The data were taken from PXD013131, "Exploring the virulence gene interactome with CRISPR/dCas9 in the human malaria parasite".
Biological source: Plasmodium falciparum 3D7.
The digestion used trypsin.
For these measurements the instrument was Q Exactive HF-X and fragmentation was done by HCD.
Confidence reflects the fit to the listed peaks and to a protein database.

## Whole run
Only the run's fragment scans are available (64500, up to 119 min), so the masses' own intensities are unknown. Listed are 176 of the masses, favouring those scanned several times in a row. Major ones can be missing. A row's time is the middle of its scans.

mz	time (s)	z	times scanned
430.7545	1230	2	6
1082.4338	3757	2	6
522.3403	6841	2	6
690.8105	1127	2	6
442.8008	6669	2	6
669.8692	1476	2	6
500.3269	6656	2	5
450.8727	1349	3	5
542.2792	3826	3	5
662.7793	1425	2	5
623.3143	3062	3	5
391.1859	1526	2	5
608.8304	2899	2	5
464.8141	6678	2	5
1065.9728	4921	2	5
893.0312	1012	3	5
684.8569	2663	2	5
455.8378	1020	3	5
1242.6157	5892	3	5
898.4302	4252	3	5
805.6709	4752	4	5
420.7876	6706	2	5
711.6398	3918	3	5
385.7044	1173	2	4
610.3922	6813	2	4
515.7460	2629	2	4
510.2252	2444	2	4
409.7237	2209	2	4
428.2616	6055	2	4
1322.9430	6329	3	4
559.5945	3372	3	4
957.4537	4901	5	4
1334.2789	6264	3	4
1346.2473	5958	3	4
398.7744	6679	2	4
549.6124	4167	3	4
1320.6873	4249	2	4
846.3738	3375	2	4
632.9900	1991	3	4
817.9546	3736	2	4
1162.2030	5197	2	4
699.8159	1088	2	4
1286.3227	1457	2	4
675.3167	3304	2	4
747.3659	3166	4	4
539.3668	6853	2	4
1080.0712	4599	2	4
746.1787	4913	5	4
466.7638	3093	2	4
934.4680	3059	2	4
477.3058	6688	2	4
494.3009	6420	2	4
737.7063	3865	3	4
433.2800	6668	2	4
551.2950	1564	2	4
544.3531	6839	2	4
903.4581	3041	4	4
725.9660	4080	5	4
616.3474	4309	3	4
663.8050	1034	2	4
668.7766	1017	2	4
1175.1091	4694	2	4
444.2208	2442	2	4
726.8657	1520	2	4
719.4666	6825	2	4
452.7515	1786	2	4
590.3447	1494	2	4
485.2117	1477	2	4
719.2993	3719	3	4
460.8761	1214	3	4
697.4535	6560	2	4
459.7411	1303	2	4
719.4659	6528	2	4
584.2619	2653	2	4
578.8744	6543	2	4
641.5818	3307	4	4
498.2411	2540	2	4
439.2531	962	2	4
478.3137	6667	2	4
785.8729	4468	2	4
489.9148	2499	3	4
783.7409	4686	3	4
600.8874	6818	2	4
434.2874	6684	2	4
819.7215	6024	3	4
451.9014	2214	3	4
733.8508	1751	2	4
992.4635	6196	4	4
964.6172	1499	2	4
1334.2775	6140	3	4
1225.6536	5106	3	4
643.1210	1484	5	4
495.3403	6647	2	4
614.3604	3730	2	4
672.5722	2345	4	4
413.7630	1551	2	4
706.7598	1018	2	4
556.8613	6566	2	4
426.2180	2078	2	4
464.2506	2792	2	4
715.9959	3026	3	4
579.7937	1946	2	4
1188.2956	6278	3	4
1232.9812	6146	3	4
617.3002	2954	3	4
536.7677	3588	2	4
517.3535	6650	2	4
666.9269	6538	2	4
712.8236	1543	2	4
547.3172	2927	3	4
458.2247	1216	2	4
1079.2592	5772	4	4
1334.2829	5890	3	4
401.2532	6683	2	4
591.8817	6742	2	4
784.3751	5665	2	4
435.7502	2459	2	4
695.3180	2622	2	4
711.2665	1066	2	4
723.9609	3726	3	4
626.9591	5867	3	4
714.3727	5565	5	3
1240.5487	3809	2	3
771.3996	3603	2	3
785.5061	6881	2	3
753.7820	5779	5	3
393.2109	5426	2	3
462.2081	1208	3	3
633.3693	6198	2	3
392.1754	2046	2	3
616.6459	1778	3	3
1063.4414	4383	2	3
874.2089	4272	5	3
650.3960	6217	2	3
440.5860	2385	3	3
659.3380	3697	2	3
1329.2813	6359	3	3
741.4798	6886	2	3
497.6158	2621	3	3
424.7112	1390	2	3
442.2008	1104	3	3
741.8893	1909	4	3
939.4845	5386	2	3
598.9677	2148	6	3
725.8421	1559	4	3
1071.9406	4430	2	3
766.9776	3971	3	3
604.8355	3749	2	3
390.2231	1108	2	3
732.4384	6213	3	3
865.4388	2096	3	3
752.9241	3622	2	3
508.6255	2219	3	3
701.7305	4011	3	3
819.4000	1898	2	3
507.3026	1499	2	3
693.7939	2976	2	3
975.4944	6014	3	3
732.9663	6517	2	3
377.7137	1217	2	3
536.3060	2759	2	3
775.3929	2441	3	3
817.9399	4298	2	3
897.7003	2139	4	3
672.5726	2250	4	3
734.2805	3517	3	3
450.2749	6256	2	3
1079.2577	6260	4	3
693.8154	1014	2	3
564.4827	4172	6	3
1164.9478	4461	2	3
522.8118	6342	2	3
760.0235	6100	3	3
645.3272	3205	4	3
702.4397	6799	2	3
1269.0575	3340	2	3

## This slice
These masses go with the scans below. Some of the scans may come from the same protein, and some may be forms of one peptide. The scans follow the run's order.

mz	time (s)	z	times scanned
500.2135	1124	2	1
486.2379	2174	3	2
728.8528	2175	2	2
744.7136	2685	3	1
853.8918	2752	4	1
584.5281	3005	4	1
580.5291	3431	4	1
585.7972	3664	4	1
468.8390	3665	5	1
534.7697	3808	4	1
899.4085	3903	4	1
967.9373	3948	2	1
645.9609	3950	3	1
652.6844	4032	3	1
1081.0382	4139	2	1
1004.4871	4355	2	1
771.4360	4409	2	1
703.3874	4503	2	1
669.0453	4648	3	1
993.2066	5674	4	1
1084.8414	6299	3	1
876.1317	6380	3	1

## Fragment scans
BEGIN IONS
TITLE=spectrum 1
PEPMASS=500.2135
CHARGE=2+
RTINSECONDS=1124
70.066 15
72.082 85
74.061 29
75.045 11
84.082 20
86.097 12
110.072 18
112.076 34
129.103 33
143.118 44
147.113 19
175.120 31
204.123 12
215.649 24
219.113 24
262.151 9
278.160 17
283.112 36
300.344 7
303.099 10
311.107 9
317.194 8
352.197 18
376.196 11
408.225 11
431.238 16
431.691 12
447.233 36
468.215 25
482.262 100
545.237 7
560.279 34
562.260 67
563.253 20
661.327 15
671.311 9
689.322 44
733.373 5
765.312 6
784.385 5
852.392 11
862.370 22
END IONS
Peak annotations:
175.120,y1 +R
317.194,y3 +AA
431.238,y4 +N
560.279,y5 +E
689.322,y6 +E
852.392,y7 +Y
311.107,b2 +M(+15.99)Y
671.311,y6-18
283.112,a2
468.215,parent-64^2
Leading candidate: M(+15.99)YEENAAR
Confidence: 99%
Source protein: Mature parasite-infected erythrocyte surface antigen (PF3D7_0500800, Q8I492)

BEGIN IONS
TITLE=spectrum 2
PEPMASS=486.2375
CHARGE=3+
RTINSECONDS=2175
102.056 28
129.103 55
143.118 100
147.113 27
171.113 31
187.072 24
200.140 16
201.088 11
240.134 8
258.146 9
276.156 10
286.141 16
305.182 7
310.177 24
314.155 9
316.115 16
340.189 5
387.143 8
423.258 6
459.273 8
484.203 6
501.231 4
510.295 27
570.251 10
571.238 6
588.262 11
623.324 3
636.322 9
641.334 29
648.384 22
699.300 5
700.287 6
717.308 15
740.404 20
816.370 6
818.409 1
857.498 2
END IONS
Peak annotations:
147.113,y1 +K
310.177,y2 +Y
423.258,y3 +L
510.295,y4 +S
641.334,y5 +M
740.404,y6 +V
258.146,b2 +KE
501.231,b4 +EN
588.262,b5 +S
717.308,b6 +E
816.370,b7 +V
129.103,y1-18
623.324,y5-18
240.134,b2-18
484.203,b4-17
570.251,b5-18
571.238,b5-17
699.300,b6-18
700.287,b6-17
102.056,Imm-E
Leading candidate: KEENSEVMSLYK
Confidence: 99%
Source protein: Glutamic acid-rich protein GARP (PF3D7_0113000, Q9U0N1)

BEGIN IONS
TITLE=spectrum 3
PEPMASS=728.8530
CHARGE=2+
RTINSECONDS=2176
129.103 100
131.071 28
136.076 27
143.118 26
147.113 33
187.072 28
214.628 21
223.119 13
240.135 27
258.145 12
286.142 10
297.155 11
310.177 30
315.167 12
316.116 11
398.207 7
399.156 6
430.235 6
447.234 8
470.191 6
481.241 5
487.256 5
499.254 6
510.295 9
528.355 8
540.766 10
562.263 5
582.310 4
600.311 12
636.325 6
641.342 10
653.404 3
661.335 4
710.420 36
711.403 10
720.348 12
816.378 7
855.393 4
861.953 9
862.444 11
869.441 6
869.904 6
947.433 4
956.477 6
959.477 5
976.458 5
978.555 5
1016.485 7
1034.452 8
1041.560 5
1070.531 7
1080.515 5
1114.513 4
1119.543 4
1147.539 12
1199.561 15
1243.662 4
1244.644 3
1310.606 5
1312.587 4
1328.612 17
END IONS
The same neutral mass as scan 2, at another charge and at about the same time. The peaks in common include scan 2's b2, b7, y1, y2, y4 and y5.
Peak annotations:
147.113,y1 +K
310.177,y2 +Y
510.295,y4 +SL
641.342,y5 +M
869.441,y7 +EV
956.477,y8 +S
1070.531,y9 +N
1199.561,y10 +E
1328.612,y11 +E
258.145,b2 +KE
816.378,b7
947.433,b8 +M
1034.452,b9 +S
1147.539,b10 +L
1310.606,b11 +Y
129.103,y1-18
240.135,b2-18
1119.543,a10
720.348,parent-17^2
136.076,Imm-Y
Leading candidate: KEENSEVMSLYK
Confidence: 99%
Source protein: Glutamic acid-rich protein GARP (PF3D7_0113000, Q9U0N1)

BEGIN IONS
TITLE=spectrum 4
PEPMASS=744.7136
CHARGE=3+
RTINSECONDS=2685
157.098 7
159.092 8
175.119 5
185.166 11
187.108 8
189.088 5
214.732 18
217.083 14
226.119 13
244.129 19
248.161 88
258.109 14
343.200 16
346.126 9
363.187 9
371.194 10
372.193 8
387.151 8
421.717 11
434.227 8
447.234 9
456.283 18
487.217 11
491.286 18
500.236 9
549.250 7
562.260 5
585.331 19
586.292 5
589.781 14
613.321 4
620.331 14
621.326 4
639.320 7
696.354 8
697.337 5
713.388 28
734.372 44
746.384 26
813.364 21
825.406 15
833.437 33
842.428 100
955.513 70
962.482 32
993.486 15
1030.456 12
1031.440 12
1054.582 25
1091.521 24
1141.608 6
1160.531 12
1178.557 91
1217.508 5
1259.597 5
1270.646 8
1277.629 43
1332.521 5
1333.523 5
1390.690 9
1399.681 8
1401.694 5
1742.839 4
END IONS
Peak annotations:
248.161,y2 +TK
363.187,y3 +D
491.286,y4 +K
620.331,y5 +E
734.372,y6 +N
833.437,y7 +V
962.482,y8 +E
1091.521,y9 +E
1178.557,y10 +S
589.781,y10^2
1277.629,y11 +V
639.320,y11^2
1390.690,y12 +I
244.129,b2 +KD
343.200,b3 +V
456.283,b4 +I
585.331,b5 +E
713.388,b6 +Q
842.428,b7 +E
421.717,b7^2
955.513,b8 +I
1054.582,b9 +V
1141.608,b10 +S
1270.646,b11 +E
1399.681,b12 +E
1160.531,y10-18
1259.597,y11-18
226.119,b2-18
696.354,b6-17
825.406,b7-17
187.108,internal VS
189.088,internal SE-28
217.083,internal SE
258.109,internal EQ
346.126,internal SEE
371.194,internal IEQ
387.151,internal EQE
487.217,internal NEKD
500.236,internal IEQE
Leading candidate: KDVIEQEIVSEEVNEKDTK
Confidence: 99%
Source protein: Mature parasite-infected erythrocyte surface antigen (PF3D7_0500800, Q8I492)

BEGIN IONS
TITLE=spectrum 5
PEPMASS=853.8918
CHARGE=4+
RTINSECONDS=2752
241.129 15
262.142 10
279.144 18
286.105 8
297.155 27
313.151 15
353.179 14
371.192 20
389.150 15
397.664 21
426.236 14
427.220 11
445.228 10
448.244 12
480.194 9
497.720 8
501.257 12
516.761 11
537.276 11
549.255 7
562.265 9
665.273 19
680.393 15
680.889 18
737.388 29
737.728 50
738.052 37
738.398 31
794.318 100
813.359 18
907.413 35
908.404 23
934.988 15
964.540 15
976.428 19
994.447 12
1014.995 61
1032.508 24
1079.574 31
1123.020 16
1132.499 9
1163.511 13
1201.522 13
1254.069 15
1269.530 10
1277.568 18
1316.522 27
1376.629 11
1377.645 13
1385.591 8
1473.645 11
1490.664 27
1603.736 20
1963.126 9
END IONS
Peak annotations:
262.142,y2 +DK
448.244,y4 +SV
1163.511,y10
1277.568,y11 +N
1376.629,y12 +V
1490.664,y13 +N
1603.736,y14 +I
1014.995,y18^2
1123.020,y20^2 +TD
665.273,b6
794.318,b7 +E
397.664,b7^2
907.413,b8 +I
994.447,b9 +S
497.720,b9^2
1269.530,b12 +SST
1473.645,y13-17
389.150,b7-17^2
976.428,b9-18
313.151,internal PTN
426.236,internal PTNI
480.194,internal HNNN
Leading candidate: NAHNNNEISSSTDPTNIINVNDKDNENSVDK
Confidence: 90%
Source protein: Glutamic acid-rich protein GARP (PF3D7_0113000, Q9U0N1)

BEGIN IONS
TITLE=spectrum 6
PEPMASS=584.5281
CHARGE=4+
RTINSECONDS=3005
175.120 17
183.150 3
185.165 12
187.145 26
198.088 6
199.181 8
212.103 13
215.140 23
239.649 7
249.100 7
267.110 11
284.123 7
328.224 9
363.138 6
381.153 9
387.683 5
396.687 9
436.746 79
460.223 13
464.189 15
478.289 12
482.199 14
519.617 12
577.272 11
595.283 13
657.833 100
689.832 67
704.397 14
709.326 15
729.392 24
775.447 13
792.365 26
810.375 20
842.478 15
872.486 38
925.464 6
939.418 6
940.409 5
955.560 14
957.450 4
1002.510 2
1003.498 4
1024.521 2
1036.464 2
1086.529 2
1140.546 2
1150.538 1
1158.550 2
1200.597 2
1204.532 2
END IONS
Peak annotations:
175.120,y1 +R
478.289,y3 +FR
239.649,y3^2
689.832,y11^2
460.223,y11^3
267.110,b2 +EH
381.153,b3 +N
482.199,b4 +T
595.283,b5 +L
709.326,b6 +N
810.375,b7 +T
957.450,b8 +F
1002.510,y8-18
1003.498,y8-17
657.833,y11-64^2
249.100,b2-18
363.138,b3-18
464.189,b4-18
577.272,b5-18
792.365,b7-18
396.687,b7-18^2
940.409,b8-17
1150.538,b10-18
Leading candidate: EHNTLNTFPNM(+15.99)ALNEDFRR
Confidence: 99%
Source protein: Mature parasite-infected erythrocyte surface antigen (PF3D7_0500800, Q8I492)

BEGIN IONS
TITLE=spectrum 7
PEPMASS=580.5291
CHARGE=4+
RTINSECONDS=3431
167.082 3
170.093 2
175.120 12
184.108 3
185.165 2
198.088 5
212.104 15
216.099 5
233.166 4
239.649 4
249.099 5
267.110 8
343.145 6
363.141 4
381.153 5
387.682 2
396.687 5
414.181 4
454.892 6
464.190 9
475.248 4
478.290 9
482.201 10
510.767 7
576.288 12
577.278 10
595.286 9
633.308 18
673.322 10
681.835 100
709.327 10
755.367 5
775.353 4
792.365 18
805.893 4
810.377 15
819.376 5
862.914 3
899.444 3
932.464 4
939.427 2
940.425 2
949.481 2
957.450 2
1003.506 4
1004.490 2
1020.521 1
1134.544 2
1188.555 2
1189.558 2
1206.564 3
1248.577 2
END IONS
Against scan 6, the neutral mass is about 16.00 Da lighter. The peaks in common include that scan's b4, b5, b6, b7, b8, y1, y3 and y3^2. Moved by the same mass, divided by the ion's charge: that scan's y11^2 to 681.835, y11^3 to 454.892.
Peak annotations:
175.120,y1 +R
478.290,y3 +FR
239.649,y3^2
949.481,y7
475.248,y7^2
1020.521,y8 +A
510.767,y8^2
576.288,y9^2 +M
633.308,y10^2 +N
681.835,y11^2 +P
454.892,y11^3
755.367,y12^2 +F
805.893,y13^2 +T
862.914,y14^2 +N
267.110,b2 +EH
381.153,b3 +N
482.201,b4 +T
595.286,b5 +L
709.327,b6 +N
810.377,b7 +T
957.450,b8 +F
819.376,y6-17
932.464,y7-17
1003.506,y8-17
1134.544,y9-17
1248.577,y10-17
673.322,y11-17^2
249.099,b2-18
363.141,b3-18
464.190,b4-18
577.278,b5-18
792.365,b7-18
396.687,b7-18^2
939.427,b8-18
940.425,b8-17
184.108,internal PN-28
198.088,internal NT-18
212.104,internal PN
216.099,internal NT
343.145,internal PNM
414.181,internal PNMA
Leading candidate: EHNTLNTFPNMALNEDFRR
Confidence: 99%
Source protein: Mature parasite-infected erythrocyte surface antigen (PF3D7_0500800, Q8I492)

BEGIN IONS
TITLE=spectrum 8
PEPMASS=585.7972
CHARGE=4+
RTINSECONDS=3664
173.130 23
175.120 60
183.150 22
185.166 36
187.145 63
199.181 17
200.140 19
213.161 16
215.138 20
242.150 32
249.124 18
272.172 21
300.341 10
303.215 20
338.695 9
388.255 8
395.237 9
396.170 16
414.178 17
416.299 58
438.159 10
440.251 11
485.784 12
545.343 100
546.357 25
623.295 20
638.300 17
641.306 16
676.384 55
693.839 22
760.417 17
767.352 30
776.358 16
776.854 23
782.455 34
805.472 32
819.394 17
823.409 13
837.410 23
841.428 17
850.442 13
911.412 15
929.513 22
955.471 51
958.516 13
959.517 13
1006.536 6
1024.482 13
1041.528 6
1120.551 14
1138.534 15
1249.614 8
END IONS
Peak annotations:
175.120,y1 +R
303.215,y2 +K
416.299,y3 +L
545.343,y4 +E
676.384,y5 +M
338.695,y5^2
395.237,y6^2 +L
1249.614,y10
693.839,y11^2 +H
850.442,y14^2 +LSI
414.178,b3 +EFH
641.306,b5 +NI
841.428,b7 +LS
776.358,b13^2
200.140,y3-17^2
396.170,b3-18
623.295,b5-18
823.409,b7-18
767.352,b13-18^2
249.124,a2
776.854,b13^2 13C
Leading candidate: EFHNILSIHEDTDLMELKR
Confidence: 99%
Source protein: Mature parasite-infected erythrocyte surface antigen (PF3D7_0500800, Q8I492)

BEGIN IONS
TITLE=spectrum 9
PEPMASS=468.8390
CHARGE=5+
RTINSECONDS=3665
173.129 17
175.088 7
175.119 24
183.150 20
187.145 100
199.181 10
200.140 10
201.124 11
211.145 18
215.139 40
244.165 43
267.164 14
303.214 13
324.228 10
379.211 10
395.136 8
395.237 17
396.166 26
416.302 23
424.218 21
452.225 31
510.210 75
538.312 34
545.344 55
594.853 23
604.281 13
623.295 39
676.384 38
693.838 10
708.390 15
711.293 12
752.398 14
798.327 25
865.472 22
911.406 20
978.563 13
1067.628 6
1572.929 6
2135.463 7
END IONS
Same neutral mass as scan 8, at another charge and at about the same time. Recurring here: scan 8's y1, y2, y3, y4, y5, y6^2 and y11^2.
Peak annotations:
175.119,y1 +R
303.214,y2 +K
416.302,y3 +L
545.344,y4 +E
676.384,y5 +M
395.237,y6^2 +L
693.838,y11^2
200.140,y3-17^2
396.166,b3-18
510.210,b4-18
623.295,b5-18
Leading candidate: EFHNILSIHEDTDLMELKR
Confidence: 90%
Source protein: Mature parasite-infected erythrocyte surface antigen (PF3D7_0500800, Q8I492)

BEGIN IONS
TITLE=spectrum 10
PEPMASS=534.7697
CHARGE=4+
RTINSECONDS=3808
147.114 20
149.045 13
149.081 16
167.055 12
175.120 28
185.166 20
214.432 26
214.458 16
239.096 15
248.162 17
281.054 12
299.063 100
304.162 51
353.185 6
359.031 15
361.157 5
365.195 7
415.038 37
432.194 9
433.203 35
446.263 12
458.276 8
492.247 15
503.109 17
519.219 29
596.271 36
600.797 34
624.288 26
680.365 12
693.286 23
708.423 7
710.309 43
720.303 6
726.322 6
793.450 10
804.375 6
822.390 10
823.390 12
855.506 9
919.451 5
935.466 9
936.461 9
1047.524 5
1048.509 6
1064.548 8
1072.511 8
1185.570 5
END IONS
Peak annotations:
175.120,y1 +R
304.162,y2 +E
433.203,y3 +E
596.271,y4 +Y
710.309,y5 +N
823.390,y6 +L
936.461,y7 +I
1064.548,y8 +Q
492.247,b4
935.466,b8
1072.511,b9 +H
600.797,b10^2 +Q
693.286,y5-17
919.451,y7-17
1047.524,y8-17
720.303,b6-17
365.195,internal VHQ
Leading candidate: KFSEMNVVHQILNYEER
Confidence: 99%
Source protein: Mature parasite-infected erythrocyte surface antigen (PF3D7_0500800, Q8I492)

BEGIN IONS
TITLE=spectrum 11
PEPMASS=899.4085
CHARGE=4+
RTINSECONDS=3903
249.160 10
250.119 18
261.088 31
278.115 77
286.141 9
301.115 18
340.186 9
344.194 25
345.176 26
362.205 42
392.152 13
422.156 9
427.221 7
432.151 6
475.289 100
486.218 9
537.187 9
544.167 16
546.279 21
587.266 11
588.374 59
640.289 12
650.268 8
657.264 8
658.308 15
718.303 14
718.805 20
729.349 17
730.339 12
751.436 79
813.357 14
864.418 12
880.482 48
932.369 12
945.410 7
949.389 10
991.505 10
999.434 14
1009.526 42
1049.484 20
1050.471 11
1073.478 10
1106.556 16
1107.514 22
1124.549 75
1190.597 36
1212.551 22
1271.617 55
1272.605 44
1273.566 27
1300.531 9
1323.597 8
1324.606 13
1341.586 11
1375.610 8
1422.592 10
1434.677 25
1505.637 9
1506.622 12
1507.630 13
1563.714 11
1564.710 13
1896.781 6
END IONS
Peak annotations:
362.205,y3 +QSK
475.289,y4 +I
588.374,y5 +I
751.436,y6 +Y
880.482,y7 +E
1009.526,y8 +E
1124.549,y9 +D
1271.617,y10 +F
1434.677,y11 +Y
1563.714,y12 +E
1049.484,y24^3
278.115,b2 +YN
392.152,b3 +N
949.389,b8
1422.592,b22^2
344.194,y3-18
345.176,y3-17
991.505,y8-18
1106.556,y9-18
1107.514,y9-17
1564.710,y24-18^2
261.088,b2-17
432.151,b4-17
932.369,b8-17
250.119,a2
301.115,internal NGE
422.156,internal EEY
537.187,internal DEEY
Leading candidate: YNNGELEEYYKEKQNEEYFDEEYIIQSK
Confidence: 99%
Source protein: Mature parasite-infected erythrocyte surface antigen (PF3D7_0500800, Q8I492)

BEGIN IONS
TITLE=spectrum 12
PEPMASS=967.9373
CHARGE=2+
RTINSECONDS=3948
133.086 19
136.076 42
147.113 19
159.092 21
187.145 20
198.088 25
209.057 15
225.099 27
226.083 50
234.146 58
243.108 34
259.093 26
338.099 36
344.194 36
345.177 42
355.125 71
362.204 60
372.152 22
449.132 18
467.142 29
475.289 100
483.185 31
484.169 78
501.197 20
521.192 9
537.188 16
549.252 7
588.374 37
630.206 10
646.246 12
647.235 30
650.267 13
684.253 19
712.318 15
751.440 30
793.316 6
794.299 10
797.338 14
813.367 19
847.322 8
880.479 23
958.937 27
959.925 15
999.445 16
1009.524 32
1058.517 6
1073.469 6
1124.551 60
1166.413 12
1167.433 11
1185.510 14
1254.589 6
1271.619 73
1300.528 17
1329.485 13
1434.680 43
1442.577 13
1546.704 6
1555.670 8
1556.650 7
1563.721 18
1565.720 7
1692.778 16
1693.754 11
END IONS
Compared with scan 11, the neutral mass is about 1659.74 Da lighter. Shared peaks include scan 11's y5, y6, y7, y8, y9, y10, y11 and y12.
Peak annotations:
147.113,y1 +K
234.146,y2 +S
362.204,y3 +Q
475.289,y4 +I
588.374,y5 +I
751.440,y6 +Y
880.479,y7 +E
1009.524,y8 +E
1124.551,y9 +D
1271.619,y10 +F
1434.680,y11 +Y
1563.721,y12 +E
1692.778,y13 +E
243.108,b2 +QN
372.152,b3 +E
501.197,b4 +E
344.194,y3-18
345.177,y3-17
1254.589,y10-17
1546.704,y12-17
225.099,b2-18
226.083,b2-17
355.125,b3-17
483.185,b4-18
484.169,b4-17
646.246,b5-18
647.235,b5-17
793.316,b6-18
794.299,b6-17
1329.485,b10-18
1442.577,b11-18
1555.670,b12-18
1556.650,b12-17
958.937,parent-18^2
259.093,internal EE
521.192,internal FDEE
537.188,internal DEEY
136.076,Imm-Y
Leading candidate: QNEEYFDEEYIIQSK
Confidence: 99%
Source protein: Mature parasite-infected erythrocyte surface antigen (PF3D7_0500800, Q8I492)

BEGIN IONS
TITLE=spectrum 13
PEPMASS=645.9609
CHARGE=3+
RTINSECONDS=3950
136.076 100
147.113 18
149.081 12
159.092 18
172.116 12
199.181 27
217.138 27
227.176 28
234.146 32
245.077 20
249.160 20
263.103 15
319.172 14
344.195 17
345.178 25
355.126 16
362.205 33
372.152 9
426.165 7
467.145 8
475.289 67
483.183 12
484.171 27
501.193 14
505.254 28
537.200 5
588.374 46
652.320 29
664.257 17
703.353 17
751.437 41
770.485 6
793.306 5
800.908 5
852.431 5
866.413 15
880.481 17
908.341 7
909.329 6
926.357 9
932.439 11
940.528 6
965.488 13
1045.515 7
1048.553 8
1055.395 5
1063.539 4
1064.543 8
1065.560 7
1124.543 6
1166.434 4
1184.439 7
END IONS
Peak annotations:
147.113,y1 +K
234.146,y2 +S
362.205,y3 +Q
475.289,y4 +I
588.374,y5 +I
751.437,y6 +Y
880.481,y7 +E
1124.543,y9 +DE
372.152,b3 +QNE
501.193,b4 +E
664.257,b5 +Y
926.357,b7 +FD
1055.395,b8 +E
1184.439,b9 +E
344.195,y3-18
345.178,y3-17
355.126,b3-17
483.183,b4-18
484.171,b4-17
908.341,b7-18
909.329,b7-17
1166.434,b9-18
199.181,internal II-28
227.176,internal II
245.077,internal DE
263.103,internal FD
426.165,internal YFD
136.076,Imm-Y
Leading candidate: QNEEYFDEEYIIQSK with an M+1 precursor
Confidence: 99%
Source protein: Mature parasite-infected erythrocyte surface antigen (PF3D7_0500800, Q8I492)

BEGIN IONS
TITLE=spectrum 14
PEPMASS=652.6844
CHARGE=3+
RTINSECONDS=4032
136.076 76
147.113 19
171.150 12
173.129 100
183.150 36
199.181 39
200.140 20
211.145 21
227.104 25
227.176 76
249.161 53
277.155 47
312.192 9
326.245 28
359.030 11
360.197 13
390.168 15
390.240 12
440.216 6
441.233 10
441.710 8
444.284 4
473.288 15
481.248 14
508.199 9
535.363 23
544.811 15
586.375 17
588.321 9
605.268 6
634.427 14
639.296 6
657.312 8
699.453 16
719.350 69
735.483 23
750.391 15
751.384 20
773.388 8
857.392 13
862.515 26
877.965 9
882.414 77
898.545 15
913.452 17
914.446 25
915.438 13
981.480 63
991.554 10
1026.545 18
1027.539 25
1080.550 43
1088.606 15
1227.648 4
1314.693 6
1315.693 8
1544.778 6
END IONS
Peak annotations:
147.113,y1 +K
535.363,y4 +FLK
634.427,y5 +V
735.483,y6 +T
898.545,y7 +Y
1227.648,y10 +EAE
1314.693,y11 +S
1544.778,y13 +TE
877.965,y15^2 +PL
173.129,a2
312.192,internal PLT
441.233,internal PLTE
657.312,internal PLTESE
136.076,Imm-Y
1315.693,y11 13C
Leading candidate: SIPLTESEAEYTVFLKK with an M+1 precursor
Confidence: 95%
Source protein: Coatomer subunit gamma (PF3D7_1145100, Q8IHR6)

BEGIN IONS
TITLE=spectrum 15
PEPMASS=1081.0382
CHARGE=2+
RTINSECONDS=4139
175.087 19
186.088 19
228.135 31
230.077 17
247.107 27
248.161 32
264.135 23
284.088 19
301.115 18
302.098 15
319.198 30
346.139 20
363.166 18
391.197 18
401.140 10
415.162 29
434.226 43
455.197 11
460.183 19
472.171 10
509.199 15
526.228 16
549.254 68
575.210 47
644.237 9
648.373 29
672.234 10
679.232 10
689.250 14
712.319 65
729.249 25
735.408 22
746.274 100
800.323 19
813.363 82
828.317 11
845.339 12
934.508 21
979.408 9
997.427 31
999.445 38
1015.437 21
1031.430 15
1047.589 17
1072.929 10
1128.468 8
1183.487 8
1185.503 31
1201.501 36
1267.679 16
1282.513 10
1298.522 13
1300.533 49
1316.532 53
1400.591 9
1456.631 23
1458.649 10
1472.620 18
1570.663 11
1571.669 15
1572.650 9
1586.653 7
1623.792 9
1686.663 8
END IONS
Peak annotations:
648.373,y5
735.408,y6 +S
934.508,y8 +AQ
1047.589,y9 +L
1267.679,y11 +GY
1623.792,y14 +NQN
228.135,b2 +IN
391.197,b3 +Y
Leading candidate: INYFNQNGYLAQSPQLYK
Confidence: 90%
Source protein: aspartate--tRNA ligase (PF3D7_0102900, Q8I2B1)

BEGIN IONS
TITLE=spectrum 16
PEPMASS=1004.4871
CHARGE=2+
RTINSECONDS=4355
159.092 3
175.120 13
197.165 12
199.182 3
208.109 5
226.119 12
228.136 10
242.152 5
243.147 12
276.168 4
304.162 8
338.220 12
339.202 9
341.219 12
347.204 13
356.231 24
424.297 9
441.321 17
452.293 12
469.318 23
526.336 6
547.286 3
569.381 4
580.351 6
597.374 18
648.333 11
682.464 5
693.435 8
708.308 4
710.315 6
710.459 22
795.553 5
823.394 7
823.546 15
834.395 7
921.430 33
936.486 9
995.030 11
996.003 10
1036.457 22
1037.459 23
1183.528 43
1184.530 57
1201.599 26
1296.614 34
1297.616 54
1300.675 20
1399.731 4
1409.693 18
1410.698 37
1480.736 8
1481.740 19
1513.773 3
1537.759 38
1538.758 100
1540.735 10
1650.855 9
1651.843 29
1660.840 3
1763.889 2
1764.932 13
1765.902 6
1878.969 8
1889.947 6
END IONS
Relative to scan 10, the neutral mass is about 128.09 Da lighter. Shared peaks include scan 10's y1, y2, y5 and y6.
Peak annotations:
175.120,y1 +R
304.162,y2 +E
710.315,y5 +NYE
823.394,y6 +L
936.486,y7 +I
1201.599,y9 +HQ
1300.675,y10 +V
1399.731,y11 +V
1513.773,y12 +N
708.308,b6
Leading candidate: FSEMNVVHQILNYEER
Confidence: 90%
Source protein: Mature parasite-infected erythrocyte surface antigen (PF3D7_0500800, Q8I492)

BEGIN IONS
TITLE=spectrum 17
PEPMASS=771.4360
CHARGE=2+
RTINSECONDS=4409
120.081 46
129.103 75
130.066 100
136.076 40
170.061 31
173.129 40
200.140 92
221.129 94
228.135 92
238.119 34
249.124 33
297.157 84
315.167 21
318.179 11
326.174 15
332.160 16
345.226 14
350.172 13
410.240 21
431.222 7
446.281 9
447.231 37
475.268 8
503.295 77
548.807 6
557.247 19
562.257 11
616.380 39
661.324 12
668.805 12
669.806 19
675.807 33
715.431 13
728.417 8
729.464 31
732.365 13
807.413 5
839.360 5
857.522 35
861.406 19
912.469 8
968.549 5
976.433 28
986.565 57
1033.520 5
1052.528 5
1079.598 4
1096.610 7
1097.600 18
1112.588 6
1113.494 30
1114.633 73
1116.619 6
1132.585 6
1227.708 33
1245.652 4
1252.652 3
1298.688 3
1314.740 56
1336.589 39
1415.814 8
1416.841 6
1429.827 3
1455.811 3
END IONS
Peak annotations:
345.226,y3 +IGR
503.295,y5 +GT
616.380,y6 +I
729.464,y7 +L
857.522,y8 +Q
986.565,y9 +E
1114.633,y10 +Q
1227.708,y11 +I
1314.740,y12 +S
228.135,b2 +NL
315.167,b3 +S
1096.610,b10
968.549,y9-18
1097.600,y10-17
548.807,y10-18^2
297.157,b3-18
410.240,b4-18
200.140,a2
Leading candidate: NLSIQEQLIGTIGR
Confidence: 99%
Source protein: Glutamic acid-rich protein GARP (PF3D7_0113000, Q9U0N1)

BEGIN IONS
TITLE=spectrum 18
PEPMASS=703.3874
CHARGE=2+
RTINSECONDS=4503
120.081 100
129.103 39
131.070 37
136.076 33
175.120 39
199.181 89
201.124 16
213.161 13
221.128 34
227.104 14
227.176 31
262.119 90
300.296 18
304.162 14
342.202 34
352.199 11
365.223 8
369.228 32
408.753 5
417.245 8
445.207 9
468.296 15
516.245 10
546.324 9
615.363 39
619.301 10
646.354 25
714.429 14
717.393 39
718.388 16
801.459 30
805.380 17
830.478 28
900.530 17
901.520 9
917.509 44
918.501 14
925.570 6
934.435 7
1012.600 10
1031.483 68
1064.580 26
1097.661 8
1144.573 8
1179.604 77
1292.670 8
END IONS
Peak annotations:
175.120,y1 +R
304.162,y2 +E
417.245,y3 +I
646.354,y5 +TQ
717.393,y6 +A
830.478,y7 +L
917.509,y8 +S
1064.580,y9 +F
1179.604,y10 +D
227.176,b2 +II
342.202,b3 +D
199.181,a2
201.124,internal SL
120.081,Imm-F
Leading candidate: IIDFSLATQIER
Confidence: 99%
Source protein: Coatomer subunit gamma (PF3D7_1145100, Q8IHR6)

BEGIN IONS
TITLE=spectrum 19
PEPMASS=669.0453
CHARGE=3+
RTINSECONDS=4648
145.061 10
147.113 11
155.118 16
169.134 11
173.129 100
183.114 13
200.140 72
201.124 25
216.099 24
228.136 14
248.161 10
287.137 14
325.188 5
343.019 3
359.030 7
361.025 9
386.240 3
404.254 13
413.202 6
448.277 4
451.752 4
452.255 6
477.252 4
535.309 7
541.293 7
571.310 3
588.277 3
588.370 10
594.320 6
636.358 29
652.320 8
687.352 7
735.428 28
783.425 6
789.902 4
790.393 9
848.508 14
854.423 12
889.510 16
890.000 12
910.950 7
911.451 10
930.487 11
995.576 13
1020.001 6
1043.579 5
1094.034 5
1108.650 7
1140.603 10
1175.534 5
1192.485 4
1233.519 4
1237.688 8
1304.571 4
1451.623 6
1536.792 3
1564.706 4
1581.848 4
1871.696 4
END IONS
Peak annotations:
147.113,y1 +K
248.161,y2 +T
448.277,y4 +SL
535.309,y5 +S
636.358,y6 +T
735.428,y7 +V
848.508,y8 +I
995.576,y9 +F
1108.650,y10 +I
1237.688,y11 +E
889.510,y16^2
228.136,b2 +NL
325.188,b3 +P
1140.603,b10-17
200.140,a2
413.202,internal PVSE
Leading candidate: NLPVSEKEIFIVTSSLTK
Confidence: 99%
Source protein: Coatomer subunit gamma (PF3D7_1145100, Q8IHR6)

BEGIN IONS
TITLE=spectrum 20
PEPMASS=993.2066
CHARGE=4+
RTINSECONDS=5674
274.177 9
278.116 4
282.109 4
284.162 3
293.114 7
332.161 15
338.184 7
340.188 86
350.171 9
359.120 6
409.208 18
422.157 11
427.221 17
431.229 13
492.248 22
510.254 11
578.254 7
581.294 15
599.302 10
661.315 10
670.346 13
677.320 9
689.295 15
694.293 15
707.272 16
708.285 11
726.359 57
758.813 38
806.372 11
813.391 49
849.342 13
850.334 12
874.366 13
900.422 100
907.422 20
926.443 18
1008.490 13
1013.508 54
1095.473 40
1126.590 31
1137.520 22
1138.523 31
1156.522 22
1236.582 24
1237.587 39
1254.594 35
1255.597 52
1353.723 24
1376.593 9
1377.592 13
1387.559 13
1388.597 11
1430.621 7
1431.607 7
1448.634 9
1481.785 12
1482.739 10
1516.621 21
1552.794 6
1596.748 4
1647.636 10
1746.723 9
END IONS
Peak annotations:
338.184,y2 +YR
726.359,y5 +PYQ
813.391,y6 +S
900.422,y7 +S
1013.508,y8 +L
1126.590,y9 +L
1353.723,y12 +GGL
1481.785,y13 +Q
1095.473,b10
694.293,b12^2 +YE
1516.621,b13 +E
758.813,b13^2
1746.723,b15 +MV
850.334,b8-18
293.114,internal YE
422.157,internal YEE
Leading candidate: NATEHGEENLYEEMVSEINNNAQGGLLLSSPYQYR
Confidence: 90%
Source protein: Glutamic acid-rich protein GARP (PF3D7_0113000, Q9U0N1)

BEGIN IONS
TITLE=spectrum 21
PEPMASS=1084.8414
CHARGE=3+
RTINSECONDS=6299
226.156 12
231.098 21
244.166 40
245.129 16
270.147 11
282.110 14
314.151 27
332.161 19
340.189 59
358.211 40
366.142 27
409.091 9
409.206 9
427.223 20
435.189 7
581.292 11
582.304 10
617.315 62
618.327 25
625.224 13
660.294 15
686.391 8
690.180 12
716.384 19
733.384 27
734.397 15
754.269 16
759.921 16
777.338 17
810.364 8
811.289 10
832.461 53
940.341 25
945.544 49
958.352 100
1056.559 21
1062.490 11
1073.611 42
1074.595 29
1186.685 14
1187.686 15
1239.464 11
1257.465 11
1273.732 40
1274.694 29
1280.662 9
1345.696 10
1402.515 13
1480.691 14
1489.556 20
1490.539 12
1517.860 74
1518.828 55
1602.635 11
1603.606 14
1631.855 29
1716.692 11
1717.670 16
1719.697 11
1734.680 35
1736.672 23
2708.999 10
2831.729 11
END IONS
Peak annotations:
244.166,y2 +PK
358.211,y3 +N
733.384,y6 +DFI
832.461,y7 +V
945.544,y8 +I
1074.595,y9 +Q(+0.98)
1187.686,y10 +I
1274.694,y11 +S
1518.828,y13 +PF
759.921,y13^2
625.224,b5
754.269,b6 +E
811.289,b7 +G
958.352,b8 +F
1257.465,b11 +PDS
1734.680,b15
226.156,y2-18
1056.559,y9-18
940.341,b8-18
1239.464,b11-18
1402.515,b12-18
1489.556,b13-18
1490.539,b13-17
1602.635,b14-18
1603.606,b14-17
1716.692,b15-18
1717.670,b15-17
245.129,internal FP
314.151,internal PFS-18
332.161,internal PFS
Leading candidate: ENEHDEGFPDSYSINPFSIQ(+0.98)IVDFINPK
Confidence: 40%
Next best: ENEHDEGFPDSYSINPFSIQIVDFINPK with an M+1 precursor (35%)
A deamidated peptide is hard to tell from a heavier isotope of the unmodified one.
Source protein: Coatomer subunit gamma (PF3D7_1145100, Q8IHR6), if the peptide is right

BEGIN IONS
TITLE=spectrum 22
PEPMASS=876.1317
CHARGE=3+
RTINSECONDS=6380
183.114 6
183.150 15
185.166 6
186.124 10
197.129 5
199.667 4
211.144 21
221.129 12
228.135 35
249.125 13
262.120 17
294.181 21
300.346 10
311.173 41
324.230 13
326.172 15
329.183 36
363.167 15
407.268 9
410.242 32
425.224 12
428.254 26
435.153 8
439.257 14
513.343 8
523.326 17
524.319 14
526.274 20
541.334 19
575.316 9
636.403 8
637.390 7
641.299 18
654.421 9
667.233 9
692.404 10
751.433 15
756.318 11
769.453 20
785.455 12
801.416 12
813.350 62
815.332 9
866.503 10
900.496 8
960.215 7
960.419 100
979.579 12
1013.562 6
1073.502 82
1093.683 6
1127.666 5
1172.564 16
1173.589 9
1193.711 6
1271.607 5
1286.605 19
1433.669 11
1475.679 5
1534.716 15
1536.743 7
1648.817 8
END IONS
Peak annotations:
294.181,y2 +FK
425.224,y3 +M
526.274,y4 +T
641.299,y5 +D
756.318,y6 +D
813.350,y7 +G
960.419,y8 +F
1073.502,y9 +I
1172.564,y10 +V
1286.605,y11 +N
1433.669,y12 +F
1534.716,y13 +T
228.135,b2 +LN
329.183,b3 +T
428.254,b4 +V
541.334,b5 +I
654.421,b6 +L
769.453,b7 +D
866.503,b8 +P
979.579,b9 +I
1193.711,b11 +IT
311.173,b3-18
410.242,b4-18
523.326,b5-18
636.403,b6-18
637.390,b6-17
751.433,b7-18
513.343,a5
183.150,internal PI-28
211.144,internal PI
221.129,internal TF-28
249.125,internal TF
262.120,internal FN
324.230,internal PII
326.172,internal LDP
363.167,internal TFN
435.153,internal FGDD
439.257,internal ILDP
Leading candidate: LNTVILDPIITFNVIFGDDTMFK
Confidence: 99%
Source protein: Mature parasite-infected erythrocyte surface antigen (PF3D7_0500800, Q8I492)

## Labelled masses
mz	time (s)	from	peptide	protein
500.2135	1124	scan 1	M(+15.99)YEENAAR	Mature parasite-infected erythrocyte surface antigen (Q8I492)
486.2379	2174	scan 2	KEENSEVMSLYK	Glutamic acid-rich protein GARP (Q9U0N1)
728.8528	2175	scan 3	KEENSEVMSLYK	Glutamic acid-rich protein GARP (Q9U0N1)
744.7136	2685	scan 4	KDVIEQEIVSEEVNEKDTK	Mature parasite-infected erythrocyte surface antigen (Q8I492)
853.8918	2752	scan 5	NAHNNNEISSSTDPTNIINVNDKDNENSVDK	Glutamic acid-rich protein GARP (Q9U0N1)
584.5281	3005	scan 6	EHNTLNTFPNM(+15.99)ALNEDFRR	Mature parasite-infected erythrocyte surface antigen (Q8I492)
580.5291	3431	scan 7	EHNTLNTFPNMALNEDFRR	Mature parasite-infected erythrocyte surface antigen (Q8I492)
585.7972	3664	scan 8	EFHNILSIHEDTDLMELKR	Mature parasite-infected erythrocyte surface antigen (Q8I492)
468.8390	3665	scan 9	EFHNILSIHEDTDLMELKR	Mature parasite-infected erythrocyte surface antigen (Q8I492)
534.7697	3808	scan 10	KFSEMNVVHQILNYEER	Mature parasite-infected erythrocyte surface antigen (Q8I492)
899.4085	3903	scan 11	YNNGELEEYYKEKQNEEYFDEEYIIQSK	Mature parasite-infected erythrocyte surface antigen (Q8I492)
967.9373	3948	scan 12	QNEEYFDEEYIIQSK	Mature parasite-infected erythrocyte surface antigen (Q8I492)
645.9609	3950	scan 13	QNEEYFDEEYIIQSK with an M+1 precursor	Mature parasite-infected erythrocyte surface antigen (Q8I492)
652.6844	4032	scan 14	SIPLTESEAEYTVFLKK with an M+1 precursor	Coatomer subunit gamma (Q8IHR6)
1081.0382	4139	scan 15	INYFNQNGYLAQSPQLYK	aspartate--tRNA ligase (Q8I2B1)
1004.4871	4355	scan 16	FSEMNVVHQILNYEER	Mature parasite-infected erythrocyte surface antigen (Q8I492)
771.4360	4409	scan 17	NLSIQEQLIGTIGR	Glutamic acid-rich protein GARP (Q9U0N1)
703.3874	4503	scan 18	IIDFSLATQIER	Coatomer subunit gamma (Q8IHR6)
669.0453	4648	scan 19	NLPVSEKEIFIVTSSLTK	Coatomer subunit gamma (Q8IHR6)
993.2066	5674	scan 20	NATEHGEENLYEEMVSEINNNAQGGLLLSSPYQYR	Glutamic acid-rich protein GARP (Q9U0N1)
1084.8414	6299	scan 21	ENEHDEGFPDSYSINPFSIQ(+0.98)IVDFINPK (only a guess)	Coatomer subunit gamma (Q8IHR6), if the peptide is right
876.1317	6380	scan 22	LNTVILDPIITFNVIFGDDTMFK	Mature parasite-infected erythrocyte surface antigen (Q8I492)

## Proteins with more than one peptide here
- Scans 1, 4, 6, 7, 8, 9, 10, 11, 12, 13, 16 and 22: 9 peptides of Mature parasite-infected erythrocyte surface antigen (PF3D7_0500800, Q8I492). These scans cover residues 1156-1174, 1290-1355, 1379-1395, 1398-1405 and 1408-1430 of its 1434 residues.
- Scans 2, 3, 5, 17 and 20: 4 peptides of Glutamic acid-rich protein GARP (PF3D7_0113000, Q9U0N1). These scans cover residues 89-119, 164-175, 183-217 and 504-517 of its 673 residues.
- Scans 14, 18 and 19: 3 peptides of Coatomer subunit gamma (PF3D7_1145100, Q8IHR6). These scans cover residues 106-123, 143-154 and 805-821 of its 1068 residues. Scan 21 may belong here too.